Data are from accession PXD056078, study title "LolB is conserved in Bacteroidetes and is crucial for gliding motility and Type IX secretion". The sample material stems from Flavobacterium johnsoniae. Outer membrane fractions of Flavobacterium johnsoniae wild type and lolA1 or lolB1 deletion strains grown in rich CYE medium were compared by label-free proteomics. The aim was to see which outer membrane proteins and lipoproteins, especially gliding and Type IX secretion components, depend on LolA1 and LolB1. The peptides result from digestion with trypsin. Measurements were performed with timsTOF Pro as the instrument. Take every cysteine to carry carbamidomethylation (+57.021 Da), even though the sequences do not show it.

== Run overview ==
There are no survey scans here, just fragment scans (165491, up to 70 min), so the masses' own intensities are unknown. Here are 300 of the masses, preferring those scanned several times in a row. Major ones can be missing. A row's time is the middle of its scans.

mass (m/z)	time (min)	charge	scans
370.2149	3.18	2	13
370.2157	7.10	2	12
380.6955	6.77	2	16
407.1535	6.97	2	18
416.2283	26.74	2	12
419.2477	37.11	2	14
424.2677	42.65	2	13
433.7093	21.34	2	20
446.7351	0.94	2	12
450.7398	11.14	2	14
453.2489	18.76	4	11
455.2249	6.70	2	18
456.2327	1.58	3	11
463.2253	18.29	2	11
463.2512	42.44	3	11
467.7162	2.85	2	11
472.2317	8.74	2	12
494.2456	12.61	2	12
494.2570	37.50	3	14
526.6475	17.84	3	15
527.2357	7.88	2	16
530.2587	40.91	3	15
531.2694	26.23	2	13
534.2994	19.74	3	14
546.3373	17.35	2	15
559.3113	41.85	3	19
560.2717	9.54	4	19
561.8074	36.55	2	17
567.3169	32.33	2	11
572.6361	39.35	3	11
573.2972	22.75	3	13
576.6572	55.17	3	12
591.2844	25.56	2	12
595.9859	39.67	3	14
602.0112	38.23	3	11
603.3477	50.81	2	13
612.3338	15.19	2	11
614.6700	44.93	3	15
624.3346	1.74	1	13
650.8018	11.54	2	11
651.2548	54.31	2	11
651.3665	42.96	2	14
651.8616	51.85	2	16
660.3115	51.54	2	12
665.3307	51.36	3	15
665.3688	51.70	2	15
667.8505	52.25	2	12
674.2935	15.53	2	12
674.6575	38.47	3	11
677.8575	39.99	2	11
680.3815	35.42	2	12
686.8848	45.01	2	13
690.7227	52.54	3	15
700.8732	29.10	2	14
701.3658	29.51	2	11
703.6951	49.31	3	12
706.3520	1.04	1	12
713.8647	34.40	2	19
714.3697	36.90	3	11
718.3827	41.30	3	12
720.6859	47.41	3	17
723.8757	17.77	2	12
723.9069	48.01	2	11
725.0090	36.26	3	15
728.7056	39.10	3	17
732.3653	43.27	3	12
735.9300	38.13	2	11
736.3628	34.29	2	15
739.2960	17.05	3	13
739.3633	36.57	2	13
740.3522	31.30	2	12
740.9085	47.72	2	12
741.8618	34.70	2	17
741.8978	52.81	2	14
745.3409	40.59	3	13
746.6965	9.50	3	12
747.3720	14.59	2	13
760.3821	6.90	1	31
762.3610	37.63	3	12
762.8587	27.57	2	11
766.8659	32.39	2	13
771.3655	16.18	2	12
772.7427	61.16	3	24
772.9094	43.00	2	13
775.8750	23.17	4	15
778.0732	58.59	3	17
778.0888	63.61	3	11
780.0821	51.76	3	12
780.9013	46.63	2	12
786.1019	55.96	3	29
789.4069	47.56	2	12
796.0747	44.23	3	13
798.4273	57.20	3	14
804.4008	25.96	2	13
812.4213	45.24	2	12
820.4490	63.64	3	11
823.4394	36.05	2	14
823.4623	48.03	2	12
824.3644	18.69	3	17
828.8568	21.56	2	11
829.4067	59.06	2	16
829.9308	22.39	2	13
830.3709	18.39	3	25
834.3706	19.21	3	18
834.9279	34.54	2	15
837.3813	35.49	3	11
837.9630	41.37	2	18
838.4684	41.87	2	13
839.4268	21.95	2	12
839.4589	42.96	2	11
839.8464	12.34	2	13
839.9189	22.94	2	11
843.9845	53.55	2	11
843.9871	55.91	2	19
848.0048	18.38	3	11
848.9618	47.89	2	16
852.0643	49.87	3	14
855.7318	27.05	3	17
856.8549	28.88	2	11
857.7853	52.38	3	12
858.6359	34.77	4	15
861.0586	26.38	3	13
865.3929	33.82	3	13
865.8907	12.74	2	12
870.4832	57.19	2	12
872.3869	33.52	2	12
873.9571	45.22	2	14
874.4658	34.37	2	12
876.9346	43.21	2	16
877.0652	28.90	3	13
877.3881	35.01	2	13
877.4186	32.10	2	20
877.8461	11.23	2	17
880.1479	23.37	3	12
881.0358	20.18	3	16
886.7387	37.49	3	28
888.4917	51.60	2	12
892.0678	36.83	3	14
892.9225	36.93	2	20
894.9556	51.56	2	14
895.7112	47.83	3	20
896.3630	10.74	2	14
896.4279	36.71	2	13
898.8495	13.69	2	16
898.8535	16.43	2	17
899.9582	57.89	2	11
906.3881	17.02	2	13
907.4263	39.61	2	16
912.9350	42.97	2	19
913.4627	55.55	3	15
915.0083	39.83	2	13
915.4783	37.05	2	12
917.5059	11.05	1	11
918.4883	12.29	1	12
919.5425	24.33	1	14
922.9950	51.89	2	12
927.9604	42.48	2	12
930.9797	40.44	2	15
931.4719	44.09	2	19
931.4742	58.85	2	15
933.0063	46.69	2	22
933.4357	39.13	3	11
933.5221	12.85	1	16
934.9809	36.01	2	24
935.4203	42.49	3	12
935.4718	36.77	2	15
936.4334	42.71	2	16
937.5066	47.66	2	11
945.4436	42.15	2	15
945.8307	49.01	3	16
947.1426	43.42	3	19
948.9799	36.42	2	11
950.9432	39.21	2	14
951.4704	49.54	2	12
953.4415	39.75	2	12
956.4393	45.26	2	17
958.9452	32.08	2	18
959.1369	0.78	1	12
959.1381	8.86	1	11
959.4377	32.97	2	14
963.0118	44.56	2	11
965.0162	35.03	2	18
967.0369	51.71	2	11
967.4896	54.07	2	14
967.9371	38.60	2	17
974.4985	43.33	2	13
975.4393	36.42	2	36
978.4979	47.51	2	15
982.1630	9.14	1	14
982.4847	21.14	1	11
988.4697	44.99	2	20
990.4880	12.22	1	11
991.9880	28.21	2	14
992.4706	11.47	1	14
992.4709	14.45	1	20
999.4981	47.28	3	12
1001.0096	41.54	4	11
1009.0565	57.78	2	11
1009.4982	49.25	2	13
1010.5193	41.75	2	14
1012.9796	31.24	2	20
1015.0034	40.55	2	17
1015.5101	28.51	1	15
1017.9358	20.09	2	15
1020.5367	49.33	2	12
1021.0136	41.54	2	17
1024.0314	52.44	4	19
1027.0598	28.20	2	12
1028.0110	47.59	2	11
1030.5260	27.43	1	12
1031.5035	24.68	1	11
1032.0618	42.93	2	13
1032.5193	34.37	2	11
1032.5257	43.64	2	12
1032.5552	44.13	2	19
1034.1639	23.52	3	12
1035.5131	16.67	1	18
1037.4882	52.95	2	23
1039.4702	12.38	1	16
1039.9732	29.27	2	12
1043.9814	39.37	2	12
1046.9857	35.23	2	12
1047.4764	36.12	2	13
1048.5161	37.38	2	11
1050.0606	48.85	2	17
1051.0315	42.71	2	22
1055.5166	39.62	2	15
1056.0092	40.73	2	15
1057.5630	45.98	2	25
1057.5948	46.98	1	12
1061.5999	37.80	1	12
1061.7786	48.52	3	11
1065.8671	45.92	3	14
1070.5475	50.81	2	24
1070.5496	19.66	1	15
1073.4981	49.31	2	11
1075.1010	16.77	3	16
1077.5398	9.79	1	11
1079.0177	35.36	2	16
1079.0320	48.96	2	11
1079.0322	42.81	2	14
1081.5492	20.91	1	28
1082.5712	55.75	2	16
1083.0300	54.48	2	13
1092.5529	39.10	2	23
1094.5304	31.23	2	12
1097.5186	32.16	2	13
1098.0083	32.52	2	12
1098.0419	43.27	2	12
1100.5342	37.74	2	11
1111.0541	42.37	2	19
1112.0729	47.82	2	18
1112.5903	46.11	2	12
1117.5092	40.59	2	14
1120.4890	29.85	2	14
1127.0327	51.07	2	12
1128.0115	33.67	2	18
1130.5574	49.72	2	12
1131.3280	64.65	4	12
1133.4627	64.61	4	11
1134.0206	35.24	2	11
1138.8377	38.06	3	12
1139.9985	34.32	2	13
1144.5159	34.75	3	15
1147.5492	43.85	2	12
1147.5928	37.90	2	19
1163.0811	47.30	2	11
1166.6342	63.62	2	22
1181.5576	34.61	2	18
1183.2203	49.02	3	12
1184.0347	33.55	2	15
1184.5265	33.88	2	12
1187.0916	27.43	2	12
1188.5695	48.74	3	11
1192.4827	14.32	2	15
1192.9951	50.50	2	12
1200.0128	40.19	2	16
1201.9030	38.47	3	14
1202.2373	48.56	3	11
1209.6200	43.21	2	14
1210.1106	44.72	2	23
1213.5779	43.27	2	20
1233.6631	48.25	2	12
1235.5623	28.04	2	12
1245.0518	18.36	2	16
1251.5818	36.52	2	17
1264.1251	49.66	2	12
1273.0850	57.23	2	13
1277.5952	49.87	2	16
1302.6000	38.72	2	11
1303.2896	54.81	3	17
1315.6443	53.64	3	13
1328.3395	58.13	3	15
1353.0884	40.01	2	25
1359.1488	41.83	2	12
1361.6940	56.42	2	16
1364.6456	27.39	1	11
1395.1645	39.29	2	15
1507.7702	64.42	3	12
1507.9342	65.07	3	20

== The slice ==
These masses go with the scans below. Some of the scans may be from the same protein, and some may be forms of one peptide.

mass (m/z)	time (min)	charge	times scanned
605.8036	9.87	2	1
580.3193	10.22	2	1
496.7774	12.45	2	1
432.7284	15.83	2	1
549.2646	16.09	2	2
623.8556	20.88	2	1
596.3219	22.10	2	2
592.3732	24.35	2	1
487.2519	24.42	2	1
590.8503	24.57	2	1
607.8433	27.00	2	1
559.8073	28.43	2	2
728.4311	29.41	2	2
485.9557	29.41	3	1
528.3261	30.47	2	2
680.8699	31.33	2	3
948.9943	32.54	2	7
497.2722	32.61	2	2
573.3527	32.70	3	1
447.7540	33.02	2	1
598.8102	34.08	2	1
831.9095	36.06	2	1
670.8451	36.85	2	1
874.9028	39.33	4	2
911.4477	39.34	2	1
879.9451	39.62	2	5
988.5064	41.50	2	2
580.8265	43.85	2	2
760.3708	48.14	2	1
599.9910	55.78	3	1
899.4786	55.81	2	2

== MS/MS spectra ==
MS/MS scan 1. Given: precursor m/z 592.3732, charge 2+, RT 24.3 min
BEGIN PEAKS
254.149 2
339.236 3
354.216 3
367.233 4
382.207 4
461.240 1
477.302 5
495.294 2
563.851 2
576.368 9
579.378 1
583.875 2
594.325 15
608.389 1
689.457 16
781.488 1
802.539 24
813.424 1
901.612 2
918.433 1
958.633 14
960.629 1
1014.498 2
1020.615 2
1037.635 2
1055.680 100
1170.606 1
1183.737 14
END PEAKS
Likeliest peptide: GAPGVIIVTTKK (confident)
Protein: SusC-like TonB-dependent receptor (Fjoh_1213, A5FKM4)
Annotated peaks: int. PGV (254.149), a5 (354.216), int. PGVI (367.233), b5 (382.207), y4 (477.302), b6 (495.294), y5 (576.368), y6 (689.457), y7 (802.539), y8 (901.612), y9 (958.633), b11-17 (1020.615), b11 (1037.635), y10 (1055.680), p (1183.737)

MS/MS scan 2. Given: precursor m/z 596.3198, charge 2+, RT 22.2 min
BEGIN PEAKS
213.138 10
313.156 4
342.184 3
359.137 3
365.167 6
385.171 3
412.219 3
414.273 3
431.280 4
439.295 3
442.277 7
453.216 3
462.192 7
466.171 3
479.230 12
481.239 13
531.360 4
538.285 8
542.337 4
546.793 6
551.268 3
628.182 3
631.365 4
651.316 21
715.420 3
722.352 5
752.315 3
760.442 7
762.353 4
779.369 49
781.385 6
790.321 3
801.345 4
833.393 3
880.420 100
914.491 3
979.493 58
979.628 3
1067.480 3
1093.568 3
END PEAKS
Likeliest peptide: VLVTGATANSMK (confident)
Protein: beta-glucosidase (SAMN05444388_101370, A0A1M5GE14)
Annotated peaks: y4 (479.230), y10-18^2 (481.239), y11-17^2 (538.285), y11^2 (546.793), y6 (651.316), y7 (722.352), y8-17 (762.353), y8 (779.369), y9 (880.420), b10 (914.491), y10 (979.493)

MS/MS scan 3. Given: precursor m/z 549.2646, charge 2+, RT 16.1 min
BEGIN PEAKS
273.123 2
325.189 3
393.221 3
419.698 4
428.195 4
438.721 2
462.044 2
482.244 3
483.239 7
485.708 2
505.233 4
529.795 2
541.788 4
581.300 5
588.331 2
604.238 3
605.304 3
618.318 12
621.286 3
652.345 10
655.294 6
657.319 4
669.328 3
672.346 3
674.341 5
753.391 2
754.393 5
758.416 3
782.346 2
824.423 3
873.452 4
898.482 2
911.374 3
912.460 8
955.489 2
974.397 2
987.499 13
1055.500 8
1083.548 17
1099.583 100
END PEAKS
Likeliest peptide: DASATAVYGSR (probable)
Protein: SusC-like TonB-dependent receptor (Fjoh_1213, A5FKM4)
Annotated peaks: y4 (482.244), y10-17^2 (483.239), y5 (581.300), y6 (652.345), y7 (753.391), y8 (824.423)

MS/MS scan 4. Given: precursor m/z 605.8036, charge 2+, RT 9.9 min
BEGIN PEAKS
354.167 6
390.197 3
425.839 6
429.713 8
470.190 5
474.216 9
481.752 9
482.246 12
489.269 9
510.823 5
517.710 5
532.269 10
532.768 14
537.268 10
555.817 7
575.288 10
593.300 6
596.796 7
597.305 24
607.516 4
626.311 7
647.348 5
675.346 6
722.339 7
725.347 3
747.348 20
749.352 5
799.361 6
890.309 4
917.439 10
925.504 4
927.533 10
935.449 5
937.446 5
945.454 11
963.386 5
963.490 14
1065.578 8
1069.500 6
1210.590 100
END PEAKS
Likeliest peptide: FTSKEEVNEK (confident)
Protein: Uncharacterized conserved protein YdeI, YjbR/CyaY-like superfamily, DUF1801 family (SAMN05444388_10657, A0A1M5PUD6)
Annotated peaks: y3 (390.197), y7-17^2 (429.713), y8^2 (481.752), y4 (489.269), y9^2 (532.269), b5-18 (575.288), b5 (593.300), p-18^2 (596.796), b6 (722.339), y6 (747.348), b8-18 (917.439), b8 (935.449), y8-17 (945.454)

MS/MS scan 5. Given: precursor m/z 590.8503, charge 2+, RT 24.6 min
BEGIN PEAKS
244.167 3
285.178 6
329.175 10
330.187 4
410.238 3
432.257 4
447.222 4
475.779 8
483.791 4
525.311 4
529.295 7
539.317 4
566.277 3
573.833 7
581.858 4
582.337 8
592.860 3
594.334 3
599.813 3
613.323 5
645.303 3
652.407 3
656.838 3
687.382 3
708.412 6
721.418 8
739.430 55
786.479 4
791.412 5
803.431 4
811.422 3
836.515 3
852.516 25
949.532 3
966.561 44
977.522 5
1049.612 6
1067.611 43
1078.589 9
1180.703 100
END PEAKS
Likeliest peptide: LTNLSLTYKK (confident)
Protein: SusC-like TonB-dependent receptor (Fjoh_1213, A5FKM4)
Annotated peaks: y8^2 (483.791), y9-18^2 (525.311), b5 (529.295), y4 (539.317), p-17^2 (582.337), y5 (652.407), y6-18 (721.418), y6 (739.430), y7 (852.516), y8-17 (949.532), y8 (966.561), y9-18 (1049.612), y9 (1067.611)

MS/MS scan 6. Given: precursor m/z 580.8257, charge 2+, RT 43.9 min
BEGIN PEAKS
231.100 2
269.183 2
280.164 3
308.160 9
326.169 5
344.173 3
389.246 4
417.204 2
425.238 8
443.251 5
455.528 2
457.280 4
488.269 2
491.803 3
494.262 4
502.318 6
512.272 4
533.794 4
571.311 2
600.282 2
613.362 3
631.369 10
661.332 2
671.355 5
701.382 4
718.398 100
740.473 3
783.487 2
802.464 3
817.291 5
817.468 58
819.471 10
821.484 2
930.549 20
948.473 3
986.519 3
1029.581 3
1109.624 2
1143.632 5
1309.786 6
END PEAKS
Likeliest peptide: ETIVSELLEK (confident)
Protein: Uncharacterized conserved protein YdeI, YjbR/CyaY-like superfamily, DUF1801 family (SAMN05444388_10657, A0A1M5PUD6)
Annotated peaks: b2 (231.100), b3-18 (326.169), y3 (389.246), b4-18 (425.238), b4 (443.251), y4 (502.318), b5-18 (512.272), y5-18 (613.362), y5 (631.369), y6-17 (701.382), y6 (718.398), y7 (817.468), y8 (930.549)

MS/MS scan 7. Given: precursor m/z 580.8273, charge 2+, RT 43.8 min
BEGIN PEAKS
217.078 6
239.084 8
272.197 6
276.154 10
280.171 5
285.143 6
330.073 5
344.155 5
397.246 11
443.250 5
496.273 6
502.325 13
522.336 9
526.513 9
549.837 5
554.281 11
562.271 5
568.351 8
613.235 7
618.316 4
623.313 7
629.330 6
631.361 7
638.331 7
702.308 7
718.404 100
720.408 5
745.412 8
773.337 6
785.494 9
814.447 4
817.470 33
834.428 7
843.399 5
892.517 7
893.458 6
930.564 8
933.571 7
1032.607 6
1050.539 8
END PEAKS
The same precursor as scan 6 and at about the same time. Recurring here: that scan's b4, y4, y5, y6, y7 and y8.
Likeliest peptide: ETIVSELLEK (confident)
Protein: Uncharacterized conserved protein YdeI, YjbR/CyaY-like superfamily, DUF1801 family (SAMN05444388_10657, A0A1M5PUD6)
Annotated peaks: y2 (276.154), b4 (443.250), y4 (502.325), y5 (631.361), y6 (718.404), y7 (817.470), y8 (930.564)

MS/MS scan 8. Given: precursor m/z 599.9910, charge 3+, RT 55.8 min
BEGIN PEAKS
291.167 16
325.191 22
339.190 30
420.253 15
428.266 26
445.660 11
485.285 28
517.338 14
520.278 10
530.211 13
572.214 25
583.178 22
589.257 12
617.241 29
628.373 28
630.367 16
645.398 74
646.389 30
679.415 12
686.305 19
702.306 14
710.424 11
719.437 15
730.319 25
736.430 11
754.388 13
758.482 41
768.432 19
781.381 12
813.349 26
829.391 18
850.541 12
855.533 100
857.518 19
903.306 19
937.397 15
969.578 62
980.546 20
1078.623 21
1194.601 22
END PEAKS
Likeliest peptide: DMNQGAIVNPLQLISGK (confident)
Protein: SusC-like TonB-dependent receptor (Fjoh_1213, A5FKM4)
Annotated peaks: y3 (291.167), int. NPL (325.191), y8^2 (428.266), y9^2 (485.285), y5 (517.338), b6 (617.241), y6-17 (628.373), y6 (645.398), y13-18^2 (646.389), y14-18^2 (710.424), y14^2 (719.437), b7 (730.319), y7 (758.482), b8 (829.391), y8 (855.533), y9 (969.578)

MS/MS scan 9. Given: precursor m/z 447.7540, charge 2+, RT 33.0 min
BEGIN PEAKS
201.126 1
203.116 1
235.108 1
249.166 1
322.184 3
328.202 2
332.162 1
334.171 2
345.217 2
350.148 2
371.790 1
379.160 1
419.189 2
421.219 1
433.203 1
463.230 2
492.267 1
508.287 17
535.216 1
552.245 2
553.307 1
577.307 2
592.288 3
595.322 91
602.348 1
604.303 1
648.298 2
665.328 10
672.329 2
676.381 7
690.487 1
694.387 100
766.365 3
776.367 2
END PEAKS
Likeliest peptide: SLVSYLGR (probable)
Protein: SusC-like TonB-dependent receptor (Fjoh_1213, A5FKM4)
Annotated peaks: b2 (201.126), y3-17 (328.202), y4 (508.287), y5-18 (577.307), y5 (595.322), y6-18 (676.381), y6 (694.387)

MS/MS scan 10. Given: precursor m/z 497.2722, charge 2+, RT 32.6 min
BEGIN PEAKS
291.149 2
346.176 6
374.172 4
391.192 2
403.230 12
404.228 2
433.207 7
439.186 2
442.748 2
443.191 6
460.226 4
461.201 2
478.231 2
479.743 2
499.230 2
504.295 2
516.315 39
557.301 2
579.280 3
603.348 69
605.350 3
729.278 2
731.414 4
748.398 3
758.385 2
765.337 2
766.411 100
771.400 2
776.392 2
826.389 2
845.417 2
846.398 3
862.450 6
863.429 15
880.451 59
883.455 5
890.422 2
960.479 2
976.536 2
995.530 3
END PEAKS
Likeliest peptide: LNYSLLDR (confident)
Protein: SusC-like TonB-dependent receptor (Fjoh_1213, A5FKM4)
Annotated peaks: b3-17 (374.172), y3 (403.230), b4-17 (461.201), b4 (478.231), y4 (516.315), y5 (603.348), y6-18 (748.398), y6 (766.411), y7-18 (862.450), y7-17 (863.429), y7 (880.451)

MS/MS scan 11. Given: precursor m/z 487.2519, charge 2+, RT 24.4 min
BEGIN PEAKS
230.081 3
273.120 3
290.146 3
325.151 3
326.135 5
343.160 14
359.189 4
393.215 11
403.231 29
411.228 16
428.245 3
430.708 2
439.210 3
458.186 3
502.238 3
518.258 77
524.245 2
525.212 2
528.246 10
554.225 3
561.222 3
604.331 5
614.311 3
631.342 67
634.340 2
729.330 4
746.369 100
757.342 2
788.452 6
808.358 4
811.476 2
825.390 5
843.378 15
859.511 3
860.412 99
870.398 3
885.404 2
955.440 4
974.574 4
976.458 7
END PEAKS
Likeliest peptide: LNDIDLDR (confident)
Protein: SusC-like TonB-dependent receptor (Fjoh_1213, A5FKM4)
Annotated peaks: y2-17 (273.120), y2 (290.146), b3-18 (325.151), b3-17 (326.135), b3 (343.160), y3 (403.231), y7^2 (430.708), int. NDID (458.186), y4 (518.258), y5-17 (614.311), y5 (631.342), y6 (746.369), y7-17 (843.378), y7 (860.412)

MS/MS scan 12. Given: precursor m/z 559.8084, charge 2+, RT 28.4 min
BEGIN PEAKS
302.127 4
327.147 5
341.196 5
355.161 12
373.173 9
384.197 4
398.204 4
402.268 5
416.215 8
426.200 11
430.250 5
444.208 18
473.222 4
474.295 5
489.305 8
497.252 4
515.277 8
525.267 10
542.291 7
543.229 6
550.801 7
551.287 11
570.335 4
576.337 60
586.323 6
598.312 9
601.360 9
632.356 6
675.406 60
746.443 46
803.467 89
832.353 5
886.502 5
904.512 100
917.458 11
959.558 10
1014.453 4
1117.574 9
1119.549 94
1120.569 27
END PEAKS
Likeliest peptide: DVTGAVSSIAAK (confident)
Protein: SusC-like TonB-dependent receptor (Fjoh_1213, A5FKM4)
Annotated peaks: b4-18 (355.161), b4 (373.173), y4 (402.268), a5 (416.215), b5-18 (426.200), b5 (444.208), y5 (489.305), b6-18 (525.267), p-18^2 (550.801), y6 (576.337), y7 (675.406), y8 (746.443), y9 (803.467), y10-18 (886.502), y10 (904.512)

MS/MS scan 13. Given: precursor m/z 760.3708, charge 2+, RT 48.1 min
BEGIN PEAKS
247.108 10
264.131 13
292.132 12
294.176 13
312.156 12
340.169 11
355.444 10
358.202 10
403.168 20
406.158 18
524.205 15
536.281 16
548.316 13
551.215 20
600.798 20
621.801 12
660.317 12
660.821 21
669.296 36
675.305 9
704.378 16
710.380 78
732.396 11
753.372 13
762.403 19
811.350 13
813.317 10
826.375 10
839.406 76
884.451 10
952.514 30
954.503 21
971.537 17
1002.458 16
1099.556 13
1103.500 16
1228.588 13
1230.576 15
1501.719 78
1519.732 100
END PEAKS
Likeliest peptide: QYEFLEYIESAK (probable)
Protein: Uncharacterized conserved protein YdeI, YjbR/CyaY-like superfamily, DUF1801 family (SAMN05444388_10657, A0A1M5PUD6)
Annotated peaks: a2 (264.131), b2 (292.132), b3-18 (403.168), b4-17 (551.215), y6 (710.380), y7 (839.406), y8 (952.514), y9 (1099.556), y10 (1228.588), p (1519.732)

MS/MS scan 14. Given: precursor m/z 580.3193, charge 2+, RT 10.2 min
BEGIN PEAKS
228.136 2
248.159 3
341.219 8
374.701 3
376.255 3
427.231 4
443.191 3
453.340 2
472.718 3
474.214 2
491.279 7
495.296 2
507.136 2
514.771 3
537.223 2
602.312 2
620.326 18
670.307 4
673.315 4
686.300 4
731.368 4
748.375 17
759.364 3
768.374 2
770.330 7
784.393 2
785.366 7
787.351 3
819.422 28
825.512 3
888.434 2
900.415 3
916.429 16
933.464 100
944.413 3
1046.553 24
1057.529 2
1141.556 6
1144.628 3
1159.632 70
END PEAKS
Likeliest peptide: LINAQEDKTK (likely); else LLNAQEDKTK (unlikely)
Protein: Uncharacterized conserved protein YdeI, YjbR/CyaY-like superfamily, DUF1801 family (SAMN05444388_10657, A0A1M5PUD6)
Annotated peaks, taking the likeliest candidate: int. IN (228.136), y2 (248.159), b3 (341.219), y6^2 (374.701), y3 (376.255), int. INAQ (427.231), int. NAQE (443.191), y4 (491.279), y9-18^2 (514.771), y5-18 (602.312), y5 (620.326), y6-17 (731.368), y6 (748.375), b7 (784.393), y7 (819.422), y8-17 (916.429), y8 (933.464), y9 (1046.553), p (1159.632)

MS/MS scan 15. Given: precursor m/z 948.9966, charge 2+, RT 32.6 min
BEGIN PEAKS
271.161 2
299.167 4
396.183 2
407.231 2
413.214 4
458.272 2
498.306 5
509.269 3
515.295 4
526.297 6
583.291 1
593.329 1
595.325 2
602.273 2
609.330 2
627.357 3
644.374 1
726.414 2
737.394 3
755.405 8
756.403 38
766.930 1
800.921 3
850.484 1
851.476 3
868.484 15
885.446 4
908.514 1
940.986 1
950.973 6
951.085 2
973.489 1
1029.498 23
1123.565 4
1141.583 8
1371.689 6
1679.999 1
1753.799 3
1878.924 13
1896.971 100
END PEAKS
Likeliest peptide: AAGVNITQIGSEPGSGPSVR (confident)
Protein: SusC-like TonB-dependent receptor (Fjoh_1213, A5FKM4)
Annotated peaks: b4 (299.167), b5-17 (396.183), b5 (413.214), y4 (458.272), a6 (498.306), b6-17 (509.269), y5 (515.295), b6 (526.297), b7-18 (609.330), b8-18 (737.394), b8 (755.405), y8 (756.403), b9-18 (850.484), b9 (868.484), y9 (885.446), y11 (1029.498), b12-18 (1123.565), b12 (1141.583), y14 (1371.689), p (1896.971)

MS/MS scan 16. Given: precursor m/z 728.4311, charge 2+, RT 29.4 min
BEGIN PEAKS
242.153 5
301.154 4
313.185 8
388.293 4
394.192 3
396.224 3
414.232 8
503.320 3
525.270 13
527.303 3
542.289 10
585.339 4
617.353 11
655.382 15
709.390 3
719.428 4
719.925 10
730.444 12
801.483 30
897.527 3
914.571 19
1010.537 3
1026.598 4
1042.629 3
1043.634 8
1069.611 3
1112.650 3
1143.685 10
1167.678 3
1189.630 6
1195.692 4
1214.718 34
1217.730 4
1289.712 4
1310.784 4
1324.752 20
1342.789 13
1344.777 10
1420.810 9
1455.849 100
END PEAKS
Likeliest peptide: IQATQLALNDKLK (confident)
Protein: SusC-like TonB-dependent receptor (Fjoh_1213, A5FKM4)
Annotated peaks: b2 (242.153), int. QAT (301.154), b3 (313.185), y3 (388.293), b4-18 (396.224), b4 (414.232), y4 (503.320), b5-17 (525.270), b5 (542.289), y5 (617.353), b6 (655.382), b7-17 (709.390), p-18^2 (719.428), p-17^2 (719.925), y6 (730.444), y7 (801.483), y8-17 (897.527), y8 (914.571), y9 (1042.629), y10 (1143.685), y11 (1214.718), y12-18 (1324.752), y12 (1342.789), p (1455.849)

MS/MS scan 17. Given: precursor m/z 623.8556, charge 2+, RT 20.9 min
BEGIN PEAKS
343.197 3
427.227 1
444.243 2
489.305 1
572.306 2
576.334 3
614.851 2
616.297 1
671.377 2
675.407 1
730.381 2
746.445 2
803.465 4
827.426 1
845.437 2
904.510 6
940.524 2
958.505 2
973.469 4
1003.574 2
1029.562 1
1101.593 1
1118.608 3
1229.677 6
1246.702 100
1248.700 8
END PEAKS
Compared with scan 12, this peptide measures about 128.09 Da heavier. Recurring here: scan 12's y5, y6, y7, y8, y9 and y10. Shifted by that mass: that scan's b5 to 572.306 (b6 here).
Likeliest peptide: KDVTGAVSSIAAK (confident)
Protein: SusC-like TonB-dependent receptor (Fjoh_1213, A5FKM4)
Annotated peaks: b3 (343.197), b4-17 (427.227), b4 (444.243), y5 (489.305), b6 (572.306), y6 (576.334), p-18^2 (614.851), b7 (671.377), y7 (675.407), y8 (746.445), y9 (803.465), b9-18 (827.426), b9 (845.437), y10 (904.510), b10-18 (940.524), y11 (1003.574), b11 (1029.562), y12-17 (1101.593), y12 (1118.608), p (1246.702)

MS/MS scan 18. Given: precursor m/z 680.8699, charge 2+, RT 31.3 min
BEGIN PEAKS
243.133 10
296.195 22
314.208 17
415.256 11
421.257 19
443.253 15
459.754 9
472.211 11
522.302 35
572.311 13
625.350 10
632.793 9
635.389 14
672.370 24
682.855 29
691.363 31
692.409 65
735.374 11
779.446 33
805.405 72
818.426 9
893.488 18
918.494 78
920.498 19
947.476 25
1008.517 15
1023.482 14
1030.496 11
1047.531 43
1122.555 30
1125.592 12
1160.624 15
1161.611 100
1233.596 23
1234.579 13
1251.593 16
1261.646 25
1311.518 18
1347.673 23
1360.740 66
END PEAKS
Likeliest peptide: VTLELNNSTIEK (confident)
Protein: SusC-like TonB-dependent receptor (Fjoh_1213, A5FKM4)
Annotated peaks: b3-18 (296.195), b3 (314.208), a4 (415.256), b4 (443.253), y8^2 (459.754), y6 (691.363), y7 (805.405), y8 (918.494), y9-17 (1030.496), y9 (1047.531), y10 (1160.624), y11 (1261.646), p (1360.740)

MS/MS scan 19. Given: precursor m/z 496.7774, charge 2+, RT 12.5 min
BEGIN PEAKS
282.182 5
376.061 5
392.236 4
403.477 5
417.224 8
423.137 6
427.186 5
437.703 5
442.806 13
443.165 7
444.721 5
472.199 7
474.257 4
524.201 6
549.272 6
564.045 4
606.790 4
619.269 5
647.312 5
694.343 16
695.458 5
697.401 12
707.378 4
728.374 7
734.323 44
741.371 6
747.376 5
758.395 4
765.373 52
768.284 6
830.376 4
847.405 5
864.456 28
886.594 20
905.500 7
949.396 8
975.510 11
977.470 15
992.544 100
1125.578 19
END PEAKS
Likeliest peptide: KVAMSEVTK (probable)
Protein: Sodium/proton antiporter, CPA1 family (SAMN05444388_103422, A0A1M5LDE2)
Annotated peaks: b3-17 (282.182), y6 (694.343), b7-17 (728.374), y7-18 (747.376), y7 (765.373), y8 (864.456), p (992.544)

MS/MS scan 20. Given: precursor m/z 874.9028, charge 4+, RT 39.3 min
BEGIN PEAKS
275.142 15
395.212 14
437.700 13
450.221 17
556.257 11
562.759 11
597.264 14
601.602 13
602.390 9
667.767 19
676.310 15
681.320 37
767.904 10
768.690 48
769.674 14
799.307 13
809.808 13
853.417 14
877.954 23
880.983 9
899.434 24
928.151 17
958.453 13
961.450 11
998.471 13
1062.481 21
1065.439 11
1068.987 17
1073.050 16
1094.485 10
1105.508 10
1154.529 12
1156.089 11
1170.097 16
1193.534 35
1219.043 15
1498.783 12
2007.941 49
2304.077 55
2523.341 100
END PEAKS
Likeliest peptide: KTNYTAGYYMPAESTDFNAVEQHGFANIDNK (possible)
Protein: SusC-like TonB-dependent receptor (Fjoh_1213, A5FKM4), if the peptide is right
Annotated peaks: b8^2 (450.221), b10^2 (597.264), b12^2 (681.320), y21^3 (768.690), b8 (899.434), y9-17 (998.471), b9 (1062.481), b10 (1193.534), y21 (2304.077)

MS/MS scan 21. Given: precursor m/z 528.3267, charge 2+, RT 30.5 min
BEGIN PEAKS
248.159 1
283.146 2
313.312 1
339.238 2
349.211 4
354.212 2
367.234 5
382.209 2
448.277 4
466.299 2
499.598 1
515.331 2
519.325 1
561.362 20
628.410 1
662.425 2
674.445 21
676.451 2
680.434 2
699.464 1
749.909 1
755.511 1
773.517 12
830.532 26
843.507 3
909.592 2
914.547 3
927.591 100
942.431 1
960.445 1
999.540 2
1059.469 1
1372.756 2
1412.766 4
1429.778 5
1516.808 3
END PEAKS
Against scan 1, the neutral mass is about 128.09 Da lighter. Recurring here: scan 1's b5. Shifted by that mass: that scan's y4 to 349.211 (y3 here), y5 to 448.277 (y4 here), y6 to 561.362 (y5 here), y7 to 674.445 (y6 here), y8 to 773.517 (y7 here).
Likeliest peptide: GAPGVIIVTTK (confident)
Protein: SusC-like TonB-dependent receptor (Fjoh_1213, A5FKM4)
Annotated peaks: y2 (248.159), y3 (349.211), a5 (354.212), int. PGVI (367.234), b5 (382.209), y4 (448.277), p-18^2 (519.325), y5 (561.362), y6 (674.445), y7-18 (755.511), y7 (773.517), y8 (830.532), y9-18 (909.592), y9 (927.591)

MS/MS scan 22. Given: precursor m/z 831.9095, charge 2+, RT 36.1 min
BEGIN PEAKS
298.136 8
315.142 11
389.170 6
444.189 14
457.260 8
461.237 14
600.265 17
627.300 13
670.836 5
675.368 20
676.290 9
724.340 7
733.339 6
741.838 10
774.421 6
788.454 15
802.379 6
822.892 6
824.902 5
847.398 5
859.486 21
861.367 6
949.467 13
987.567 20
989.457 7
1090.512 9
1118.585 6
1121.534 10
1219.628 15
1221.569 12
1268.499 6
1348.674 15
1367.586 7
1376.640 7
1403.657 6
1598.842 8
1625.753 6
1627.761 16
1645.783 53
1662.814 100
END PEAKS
Likeliest peptide: WQETMQAITIEANK (confident)
Protein: a variant or close relative of beta-glucosidase (SAMN05444388_101370, A0A1M5GE14)
Annotated peaks: b2 (315.142), b3 (444.189), y4 (461.237), y6 (675.368), y7 (788.454), p-18^2 (822.892), y8 (859.486), y10 (1118.585), y11 (1219.628), y12 (1348.674), p (1662.814)

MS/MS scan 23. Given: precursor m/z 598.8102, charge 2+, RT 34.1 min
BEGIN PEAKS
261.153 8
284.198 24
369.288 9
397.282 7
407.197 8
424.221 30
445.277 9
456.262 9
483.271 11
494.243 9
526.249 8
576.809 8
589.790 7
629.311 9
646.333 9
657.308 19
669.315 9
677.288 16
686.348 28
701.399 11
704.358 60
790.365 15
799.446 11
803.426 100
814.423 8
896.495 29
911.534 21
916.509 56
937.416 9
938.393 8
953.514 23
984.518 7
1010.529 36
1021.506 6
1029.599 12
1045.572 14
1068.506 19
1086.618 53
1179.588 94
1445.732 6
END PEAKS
Likeliest peptide: WGGPIYVYNK (confident)
Protein: Uncharacterized conserved protein YdeI, YjbR/CyaY-like superfamily, DUF1801 family (SAMN05444388_10657, A0A1M5PUD6)
Annotated peaks: y2 (261.153), y3-17 (407.197), y3 (424.221), y5-17 (669.315), y5 (686.348), y6 (799.446), y7 (896.495), y8 (953.514), y9 (1010.529)

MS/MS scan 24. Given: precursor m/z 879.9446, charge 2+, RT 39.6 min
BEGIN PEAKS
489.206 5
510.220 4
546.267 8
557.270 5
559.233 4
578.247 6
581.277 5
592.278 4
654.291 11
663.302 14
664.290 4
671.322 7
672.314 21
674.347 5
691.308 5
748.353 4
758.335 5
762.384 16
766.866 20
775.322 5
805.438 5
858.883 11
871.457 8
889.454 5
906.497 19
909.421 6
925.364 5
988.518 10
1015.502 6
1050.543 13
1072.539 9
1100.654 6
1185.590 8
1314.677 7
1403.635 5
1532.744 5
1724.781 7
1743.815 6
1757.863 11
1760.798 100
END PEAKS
Likeliest peptide: TTIEYTGSTSVDFIPK (probable)
Protein: SusC-like TonB-dependent receptor (Fjoh_1213, A5FKM4)
Annotated peaks: b7-18 (748.353), y7 (805.438), y8-17 (889.454), y8 (906.497), y10 (1050.543), y12 (1314.677)

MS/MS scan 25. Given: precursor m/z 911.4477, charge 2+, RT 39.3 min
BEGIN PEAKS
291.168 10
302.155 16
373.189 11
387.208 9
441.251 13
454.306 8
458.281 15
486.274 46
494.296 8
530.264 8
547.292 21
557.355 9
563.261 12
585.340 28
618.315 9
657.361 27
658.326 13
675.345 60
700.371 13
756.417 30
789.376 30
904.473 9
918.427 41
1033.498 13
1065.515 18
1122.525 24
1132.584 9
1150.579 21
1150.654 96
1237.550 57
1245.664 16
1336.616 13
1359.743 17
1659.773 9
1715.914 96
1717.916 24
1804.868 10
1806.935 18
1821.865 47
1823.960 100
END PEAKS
Likeliest peptide: MAVALVDGFEGNNNVGSK (confident)
Protein: beta-glucosidase (SAMN05444388_101370, A0A1M5GE14)
Annotated peaks: y3 (291.168), b3 (302.155), b4 (373.189), a5 (458.281), b5 (486.274), b6 (585.340), y6 (618.315), b7 (700.371), y8 (789.376), b9 (904.473), y9 (918.427), b10 (1033.498), y10 (1065.515), y11 (1122.525), y12 (1237.550), y13 (1336.616)

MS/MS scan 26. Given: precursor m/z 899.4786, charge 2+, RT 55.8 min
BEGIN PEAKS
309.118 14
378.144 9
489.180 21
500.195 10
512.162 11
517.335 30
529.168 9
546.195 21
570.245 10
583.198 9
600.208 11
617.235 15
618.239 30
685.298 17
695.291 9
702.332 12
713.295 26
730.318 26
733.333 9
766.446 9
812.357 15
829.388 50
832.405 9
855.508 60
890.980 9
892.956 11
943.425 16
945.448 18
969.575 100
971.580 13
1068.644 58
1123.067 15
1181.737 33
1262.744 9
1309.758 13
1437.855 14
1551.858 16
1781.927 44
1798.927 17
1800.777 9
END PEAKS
Same neutral mass as scan 8, in a different charge state and at about the same time. Recurring here: scan 8's b6, b7, b8, y5 and y9.
Likeliest peptide: DMNQGAIVNPLQLISGK (confident)
Protein: SusC-like TonB-dependent receptor (Fjoh_1213, A5FKM4)
Annotated peaks: b4 (489.180), y5 (517.335), b5-17 (529.168), b5 (546.195), b6-17 (600.208), b6 (617.235), b7-17 (713.295), b7 (730.318), b8-17 (812.357), b8 (829.388), p-17^2 (890.980), b9 (943.425), y9 (969.575), y10 (1068.644), y11 (1181.737), y13 (1309.758), y14 (1437.855), y15 (1551.858)

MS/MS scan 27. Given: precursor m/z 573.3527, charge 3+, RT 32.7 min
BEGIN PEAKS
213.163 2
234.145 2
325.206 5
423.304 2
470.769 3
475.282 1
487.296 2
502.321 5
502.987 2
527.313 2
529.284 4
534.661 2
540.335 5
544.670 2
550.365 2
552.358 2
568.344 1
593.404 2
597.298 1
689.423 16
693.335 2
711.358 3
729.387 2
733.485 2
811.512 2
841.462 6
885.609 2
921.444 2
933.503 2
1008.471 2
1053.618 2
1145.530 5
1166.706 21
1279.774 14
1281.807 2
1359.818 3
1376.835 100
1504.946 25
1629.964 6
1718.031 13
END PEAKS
Likeliest peptide: VNKPIILVLNEGRPR (confident)
Protein: beta-glucosidase (SAMN05444388_101370, A0A1M5GE14)
Annotated peaks: y8^2 (470.769), y9^2 (527.313), b5 (552.358), y6-17 (711.358), y7 (841.462), y9 (1053.618), y10 (1166.706), y11 (1279.774), y12-17 (1359.818), y12 (1376.835), y13 (1504.946)

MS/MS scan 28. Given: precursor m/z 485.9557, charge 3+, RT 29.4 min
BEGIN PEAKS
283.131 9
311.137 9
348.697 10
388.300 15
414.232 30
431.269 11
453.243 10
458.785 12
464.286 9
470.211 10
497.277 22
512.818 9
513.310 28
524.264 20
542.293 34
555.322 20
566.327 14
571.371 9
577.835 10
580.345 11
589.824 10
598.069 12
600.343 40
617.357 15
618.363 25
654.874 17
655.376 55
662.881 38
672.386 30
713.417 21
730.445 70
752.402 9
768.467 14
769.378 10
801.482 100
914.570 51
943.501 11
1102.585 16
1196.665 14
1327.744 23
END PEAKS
Same neutral mass as scan 16, at another charge and at about the same time. Recurring here: that scan's b4, b5, b6, y5, y6, y7 and y8.
Likeliest peptide: IQATQLALNDKLK (confident)
Protein: SusC-like TonB-dependent receptor (Fjoh_1213, A5FKM4)
Annotated peaks: b4 (414.232), b5 (542.293), b11-18^2 (589.824), y5 (617.357), b6 (655.376), y12-18^2 (662.881), y6-17 (713.417), y6 (730.445), y7 (801.482), y8 (914.570), b11 (1196.665)

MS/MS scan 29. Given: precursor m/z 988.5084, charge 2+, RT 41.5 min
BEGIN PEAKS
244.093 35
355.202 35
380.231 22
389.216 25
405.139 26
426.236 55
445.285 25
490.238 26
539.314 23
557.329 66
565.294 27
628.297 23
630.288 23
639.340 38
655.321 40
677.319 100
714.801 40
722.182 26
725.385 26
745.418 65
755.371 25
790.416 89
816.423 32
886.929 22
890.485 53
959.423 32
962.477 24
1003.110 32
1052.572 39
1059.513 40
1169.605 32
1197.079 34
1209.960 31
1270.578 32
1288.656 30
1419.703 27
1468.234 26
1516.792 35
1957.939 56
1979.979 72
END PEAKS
Likeliest peptide: ASITAIMQDGVVINSSNQK (probable)
Protein: SusC-like TonB-dependent receptor (Fjoh_1213, A5FKM4)
Annotated peaks: b4-18 (355.202), y3 (389.216), b5-18 (426.236), b6-18 (539.314), b6 (557.329), y6 (677.319), y7 (790.416), b8 (816.423), b12-17 (1169.605), y12 (1288.656), y13 (1419.703)

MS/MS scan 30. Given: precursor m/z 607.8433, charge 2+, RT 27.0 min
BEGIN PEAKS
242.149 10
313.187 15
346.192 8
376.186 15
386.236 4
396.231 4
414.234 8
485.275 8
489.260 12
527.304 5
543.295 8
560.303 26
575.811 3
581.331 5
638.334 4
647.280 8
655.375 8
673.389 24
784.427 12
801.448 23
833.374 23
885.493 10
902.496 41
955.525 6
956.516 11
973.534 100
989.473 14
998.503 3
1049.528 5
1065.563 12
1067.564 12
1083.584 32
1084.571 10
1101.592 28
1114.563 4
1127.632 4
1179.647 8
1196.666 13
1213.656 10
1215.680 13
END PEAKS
Relative to scan 28, this peptide measures about 241.17 Da lighter. Shared peaks include scan 28's b4 and b6. Moved by the same mass: scan 28's y5 to 376.186 (y3 here), y6 to 489.260 (y4 here), y7 to 560.303 (y5 here), y8 to 673.389 (y6 here).
Likeliest peptide: IQATQLALNDK (confident)
Protein: SusC-like TonB-dependent receptor (Fjoh_1213, A5FKM4)
Annotated peaks: b2 (242.149), b3 (313.187), y3 (376.186), b4-18 (396.231), b4 (414.234), y4 (489.260), y5 (560.303), b6 (655.375), y6 (673.389), y7-17 (784.427), y7 (801.448), y8 (902.496), y9-18 (955.525), y9-17 (956.516), y9 (973.534), y10-18 (1083.584), y10-17 (1084.571), y10 (1101.592)

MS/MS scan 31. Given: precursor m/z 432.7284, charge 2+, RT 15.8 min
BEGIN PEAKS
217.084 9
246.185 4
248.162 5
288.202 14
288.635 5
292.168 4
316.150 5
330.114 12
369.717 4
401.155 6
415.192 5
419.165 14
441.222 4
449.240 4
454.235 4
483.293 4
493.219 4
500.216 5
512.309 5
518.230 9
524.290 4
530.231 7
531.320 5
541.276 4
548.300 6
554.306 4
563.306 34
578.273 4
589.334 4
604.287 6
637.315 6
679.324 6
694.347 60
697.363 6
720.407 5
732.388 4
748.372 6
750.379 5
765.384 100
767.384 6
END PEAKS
Likeliest peptide: VAMSEVTK (confident)
Protein: Sodium/proton antiporter, CPA1 family (SAMN05444388_103422, A0A1M5LDE2)
Annotated peaks: int. SE (217.084), y2 (248.162), int. SEV (316.150), b5-18 (500.216), b5 (518.230), y5 (563.306), y6 (694.347), y7 (765.384)

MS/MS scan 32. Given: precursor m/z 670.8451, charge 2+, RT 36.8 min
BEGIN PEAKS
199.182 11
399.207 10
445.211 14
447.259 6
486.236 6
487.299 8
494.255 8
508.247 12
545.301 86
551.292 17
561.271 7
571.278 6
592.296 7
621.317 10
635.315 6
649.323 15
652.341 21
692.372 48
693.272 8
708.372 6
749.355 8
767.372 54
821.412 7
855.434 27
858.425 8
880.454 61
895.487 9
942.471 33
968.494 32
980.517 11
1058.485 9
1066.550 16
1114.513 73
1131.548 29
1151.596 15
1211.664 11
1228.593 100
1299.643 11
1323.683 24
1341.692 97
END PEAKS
Likeliest peptide: LLGDSYFPATTR (probable)
Protein: Sodium/proton antiporter, CPA1 family (SAMN05444388_103422, A0A1M5LDE2)
Annotated peaks: a2 (199.182), y5 (545.301), b6 (649.323), y6 (692.372), y7 (855.434), y8 (942.471), y10 (1114.513)
Another precursor seems to contribute: EFSVIDTGGYVR, charge 2, m/z 671.84; its peaks: y5 (551.292), y6 (652.341), y7 (767.372), y8 (880.454), y10 (1066.550)

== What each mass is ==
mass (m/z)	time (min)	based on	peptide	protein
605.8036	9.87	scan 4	FTSKEEVNEK	Uncharacterized conserved protein YdeI, YjbR/CyaY-like superfamily, DUF1801 family (A0A1M5PUD6)
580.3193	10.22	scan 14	LINAQEDKTK (I or L uncertain)	Uncharacterized conserved protein YdeI, YjbR/CyaY-like superfamily, DUF1801 family (A0A1M5PUD6)
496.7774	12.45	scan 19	KVAMSEVTK	Sodium/proton antiporter, CPA1 family (A0A1M5LDE2)
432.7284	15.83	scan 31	VAMSEVTK	Sodium/proton antiporter, CPA1 family (A0A1M5LDE2)
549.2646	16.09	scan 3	DASATAVYGSR	SusC-like TonB-dependent receptor (A5FKM4)
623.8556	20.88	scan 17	KDVTGAVSSIAAK	SusC-like TonB-dependent receptor (A5FKM4)
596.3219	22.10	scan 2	VLVTGATANSMK	beta-glucosidase (A0A1M5GE14)
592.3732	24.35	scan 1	GAPGVIIVTTKK	SusC-like TonB-dependent receptor (A5FKM4)
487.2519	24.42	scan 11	LNDIDLDR	SusC-like TonB-dependent receptor (A5FKM4)
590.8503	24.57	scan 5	LTNLSLTYKK	SusC-like TonB-dependent receptor (A5FKM4)
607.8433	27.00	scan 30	IQATQLALNDK	SusC-like TonB-dependent receptor (A5FKM4)
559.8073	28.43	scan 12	DVTGAVSSIAAK	SusC-like TonB-dependent receptor (A5FKM4)
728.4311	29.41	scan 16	IQATQLALNDKLK	SusC-like TonB-dependent receptor (A5FKM4)
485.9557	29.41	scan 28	IQATQLALNDKLK	SusC-like TonB-dependent receptor (A5FKM4)
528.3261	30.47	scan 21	GAPGVIIVTTK	SusC-like TonB-dependent receptor (A5FKM4)
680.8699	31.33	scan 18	VTLELNNSTIEK	SusC-like TonB-dependent receptor (A5FKM4)
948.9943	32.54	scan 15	AAGVNITQIGSEPGSGPSVR	SusC-like TonB-dependent receptor (A5FKM4)
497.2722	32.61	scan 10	LNYSLLDR	SusC-like TonB-dependent receptor (A5FKM4)
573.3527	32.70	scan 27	VNKPIILVLNEGRPR	beta-glucosidase (A0A1M5GE14)
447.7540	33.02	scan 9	SLVSYLGR	SusC-like TonB-dependent receptor (A5FKM4)
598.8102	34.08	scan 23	WGGPIYVYNK	Uncharacterized conserved protein YdeI, YjbR/CyaY-like superfamily, DUF1801 family (A0A1M5PUD6)
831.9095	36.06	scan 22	WQETMQAITIEANK	a variant or close relative of beta-glucosidase (A0A1M5GE14)
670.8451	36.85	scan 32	LLGDSYFPATTR	Sodium/proton antiporter, CPA1 family (A0A1M5LDE2)
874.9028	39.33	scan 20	KTNYTAGYYMPAESTDFNAVEQHGFANIDNK (uncertain)	SusC-like TonB-dependent receptor (A5FKM4), if the peptide is right
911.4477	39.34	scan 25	MAVALVDGFEGNNNVGSK	beta-glucosidase (A0A1M5GE14)
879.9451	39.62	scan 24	TTIEYTGSTSVDFIPK	SusC-like TonB-dependent receptor (A5FKM4)
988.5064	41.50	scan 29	ASITAIMQDGVVINSSNQK	SusC-like TonB-dependent receptor (A5FKM4)
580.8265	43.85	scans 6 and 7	ETIVSELLEK	Uncharacterized conserved protein YdeI, YjbR/CyaY-like superfamily, DUF1801 family (A0A1M5PUD6)
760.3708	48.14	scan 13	QYEFLEYIESAK	Uncharacterized conserved protein YdeI, YjbR/CyaY-like superfamily, DUF1801 family (A0A1M5PUD6)
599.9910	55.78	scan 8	DMNQGAIVNPLQLISGK	SusC-like TonB-dependent receptor (A5FKM4)
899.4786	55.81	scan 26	DMNQGAIVNPLQLISGK	SusC-like TonB-dependent receptor (A5FKM4)

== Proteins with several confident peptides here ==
- Scans 1, 3, 5, 8, 9, 10, 11, 12, 15, 16, 17, 18, 21, 24, 26, 28, 29 and 30: 16 peptides of SusC-like TonB-dependent receptor (Fjoh_1213, A5FKM4). These scans cover residues 46-57, 74-81, 222-271, 314-336, 342-357, 416-434, 439-451, 587-596 and 657-672 of its 1090 residues. Scan 20 may belong here too.
- Scans 2, 22, 25 and 27: 4 peptides of beta-glucosidase (SAMN05444388_101370, A0A1M5GE14) or of its close relatives.
- Scans 4, 6, 7, 13, 14 and 23: 5 peptides of Uncharacterized conserved protein YdeI, YjbR/CyaY-like superfamily, DUF1801 family (SAMN05444388_10657, A0A1M5PUD6). These scans cover residues 39-48, 78-87, 94-103, 128-137 and 157-168 of its 195 residues.
- Scans 19, 31 and 32: 3 peptides of Sodium/proton antiporter, CPA1 family (SAMN05444388_103422, A0A1M5LDE2). These scans cover residues 46-57 and 275-283 of its 420 residues.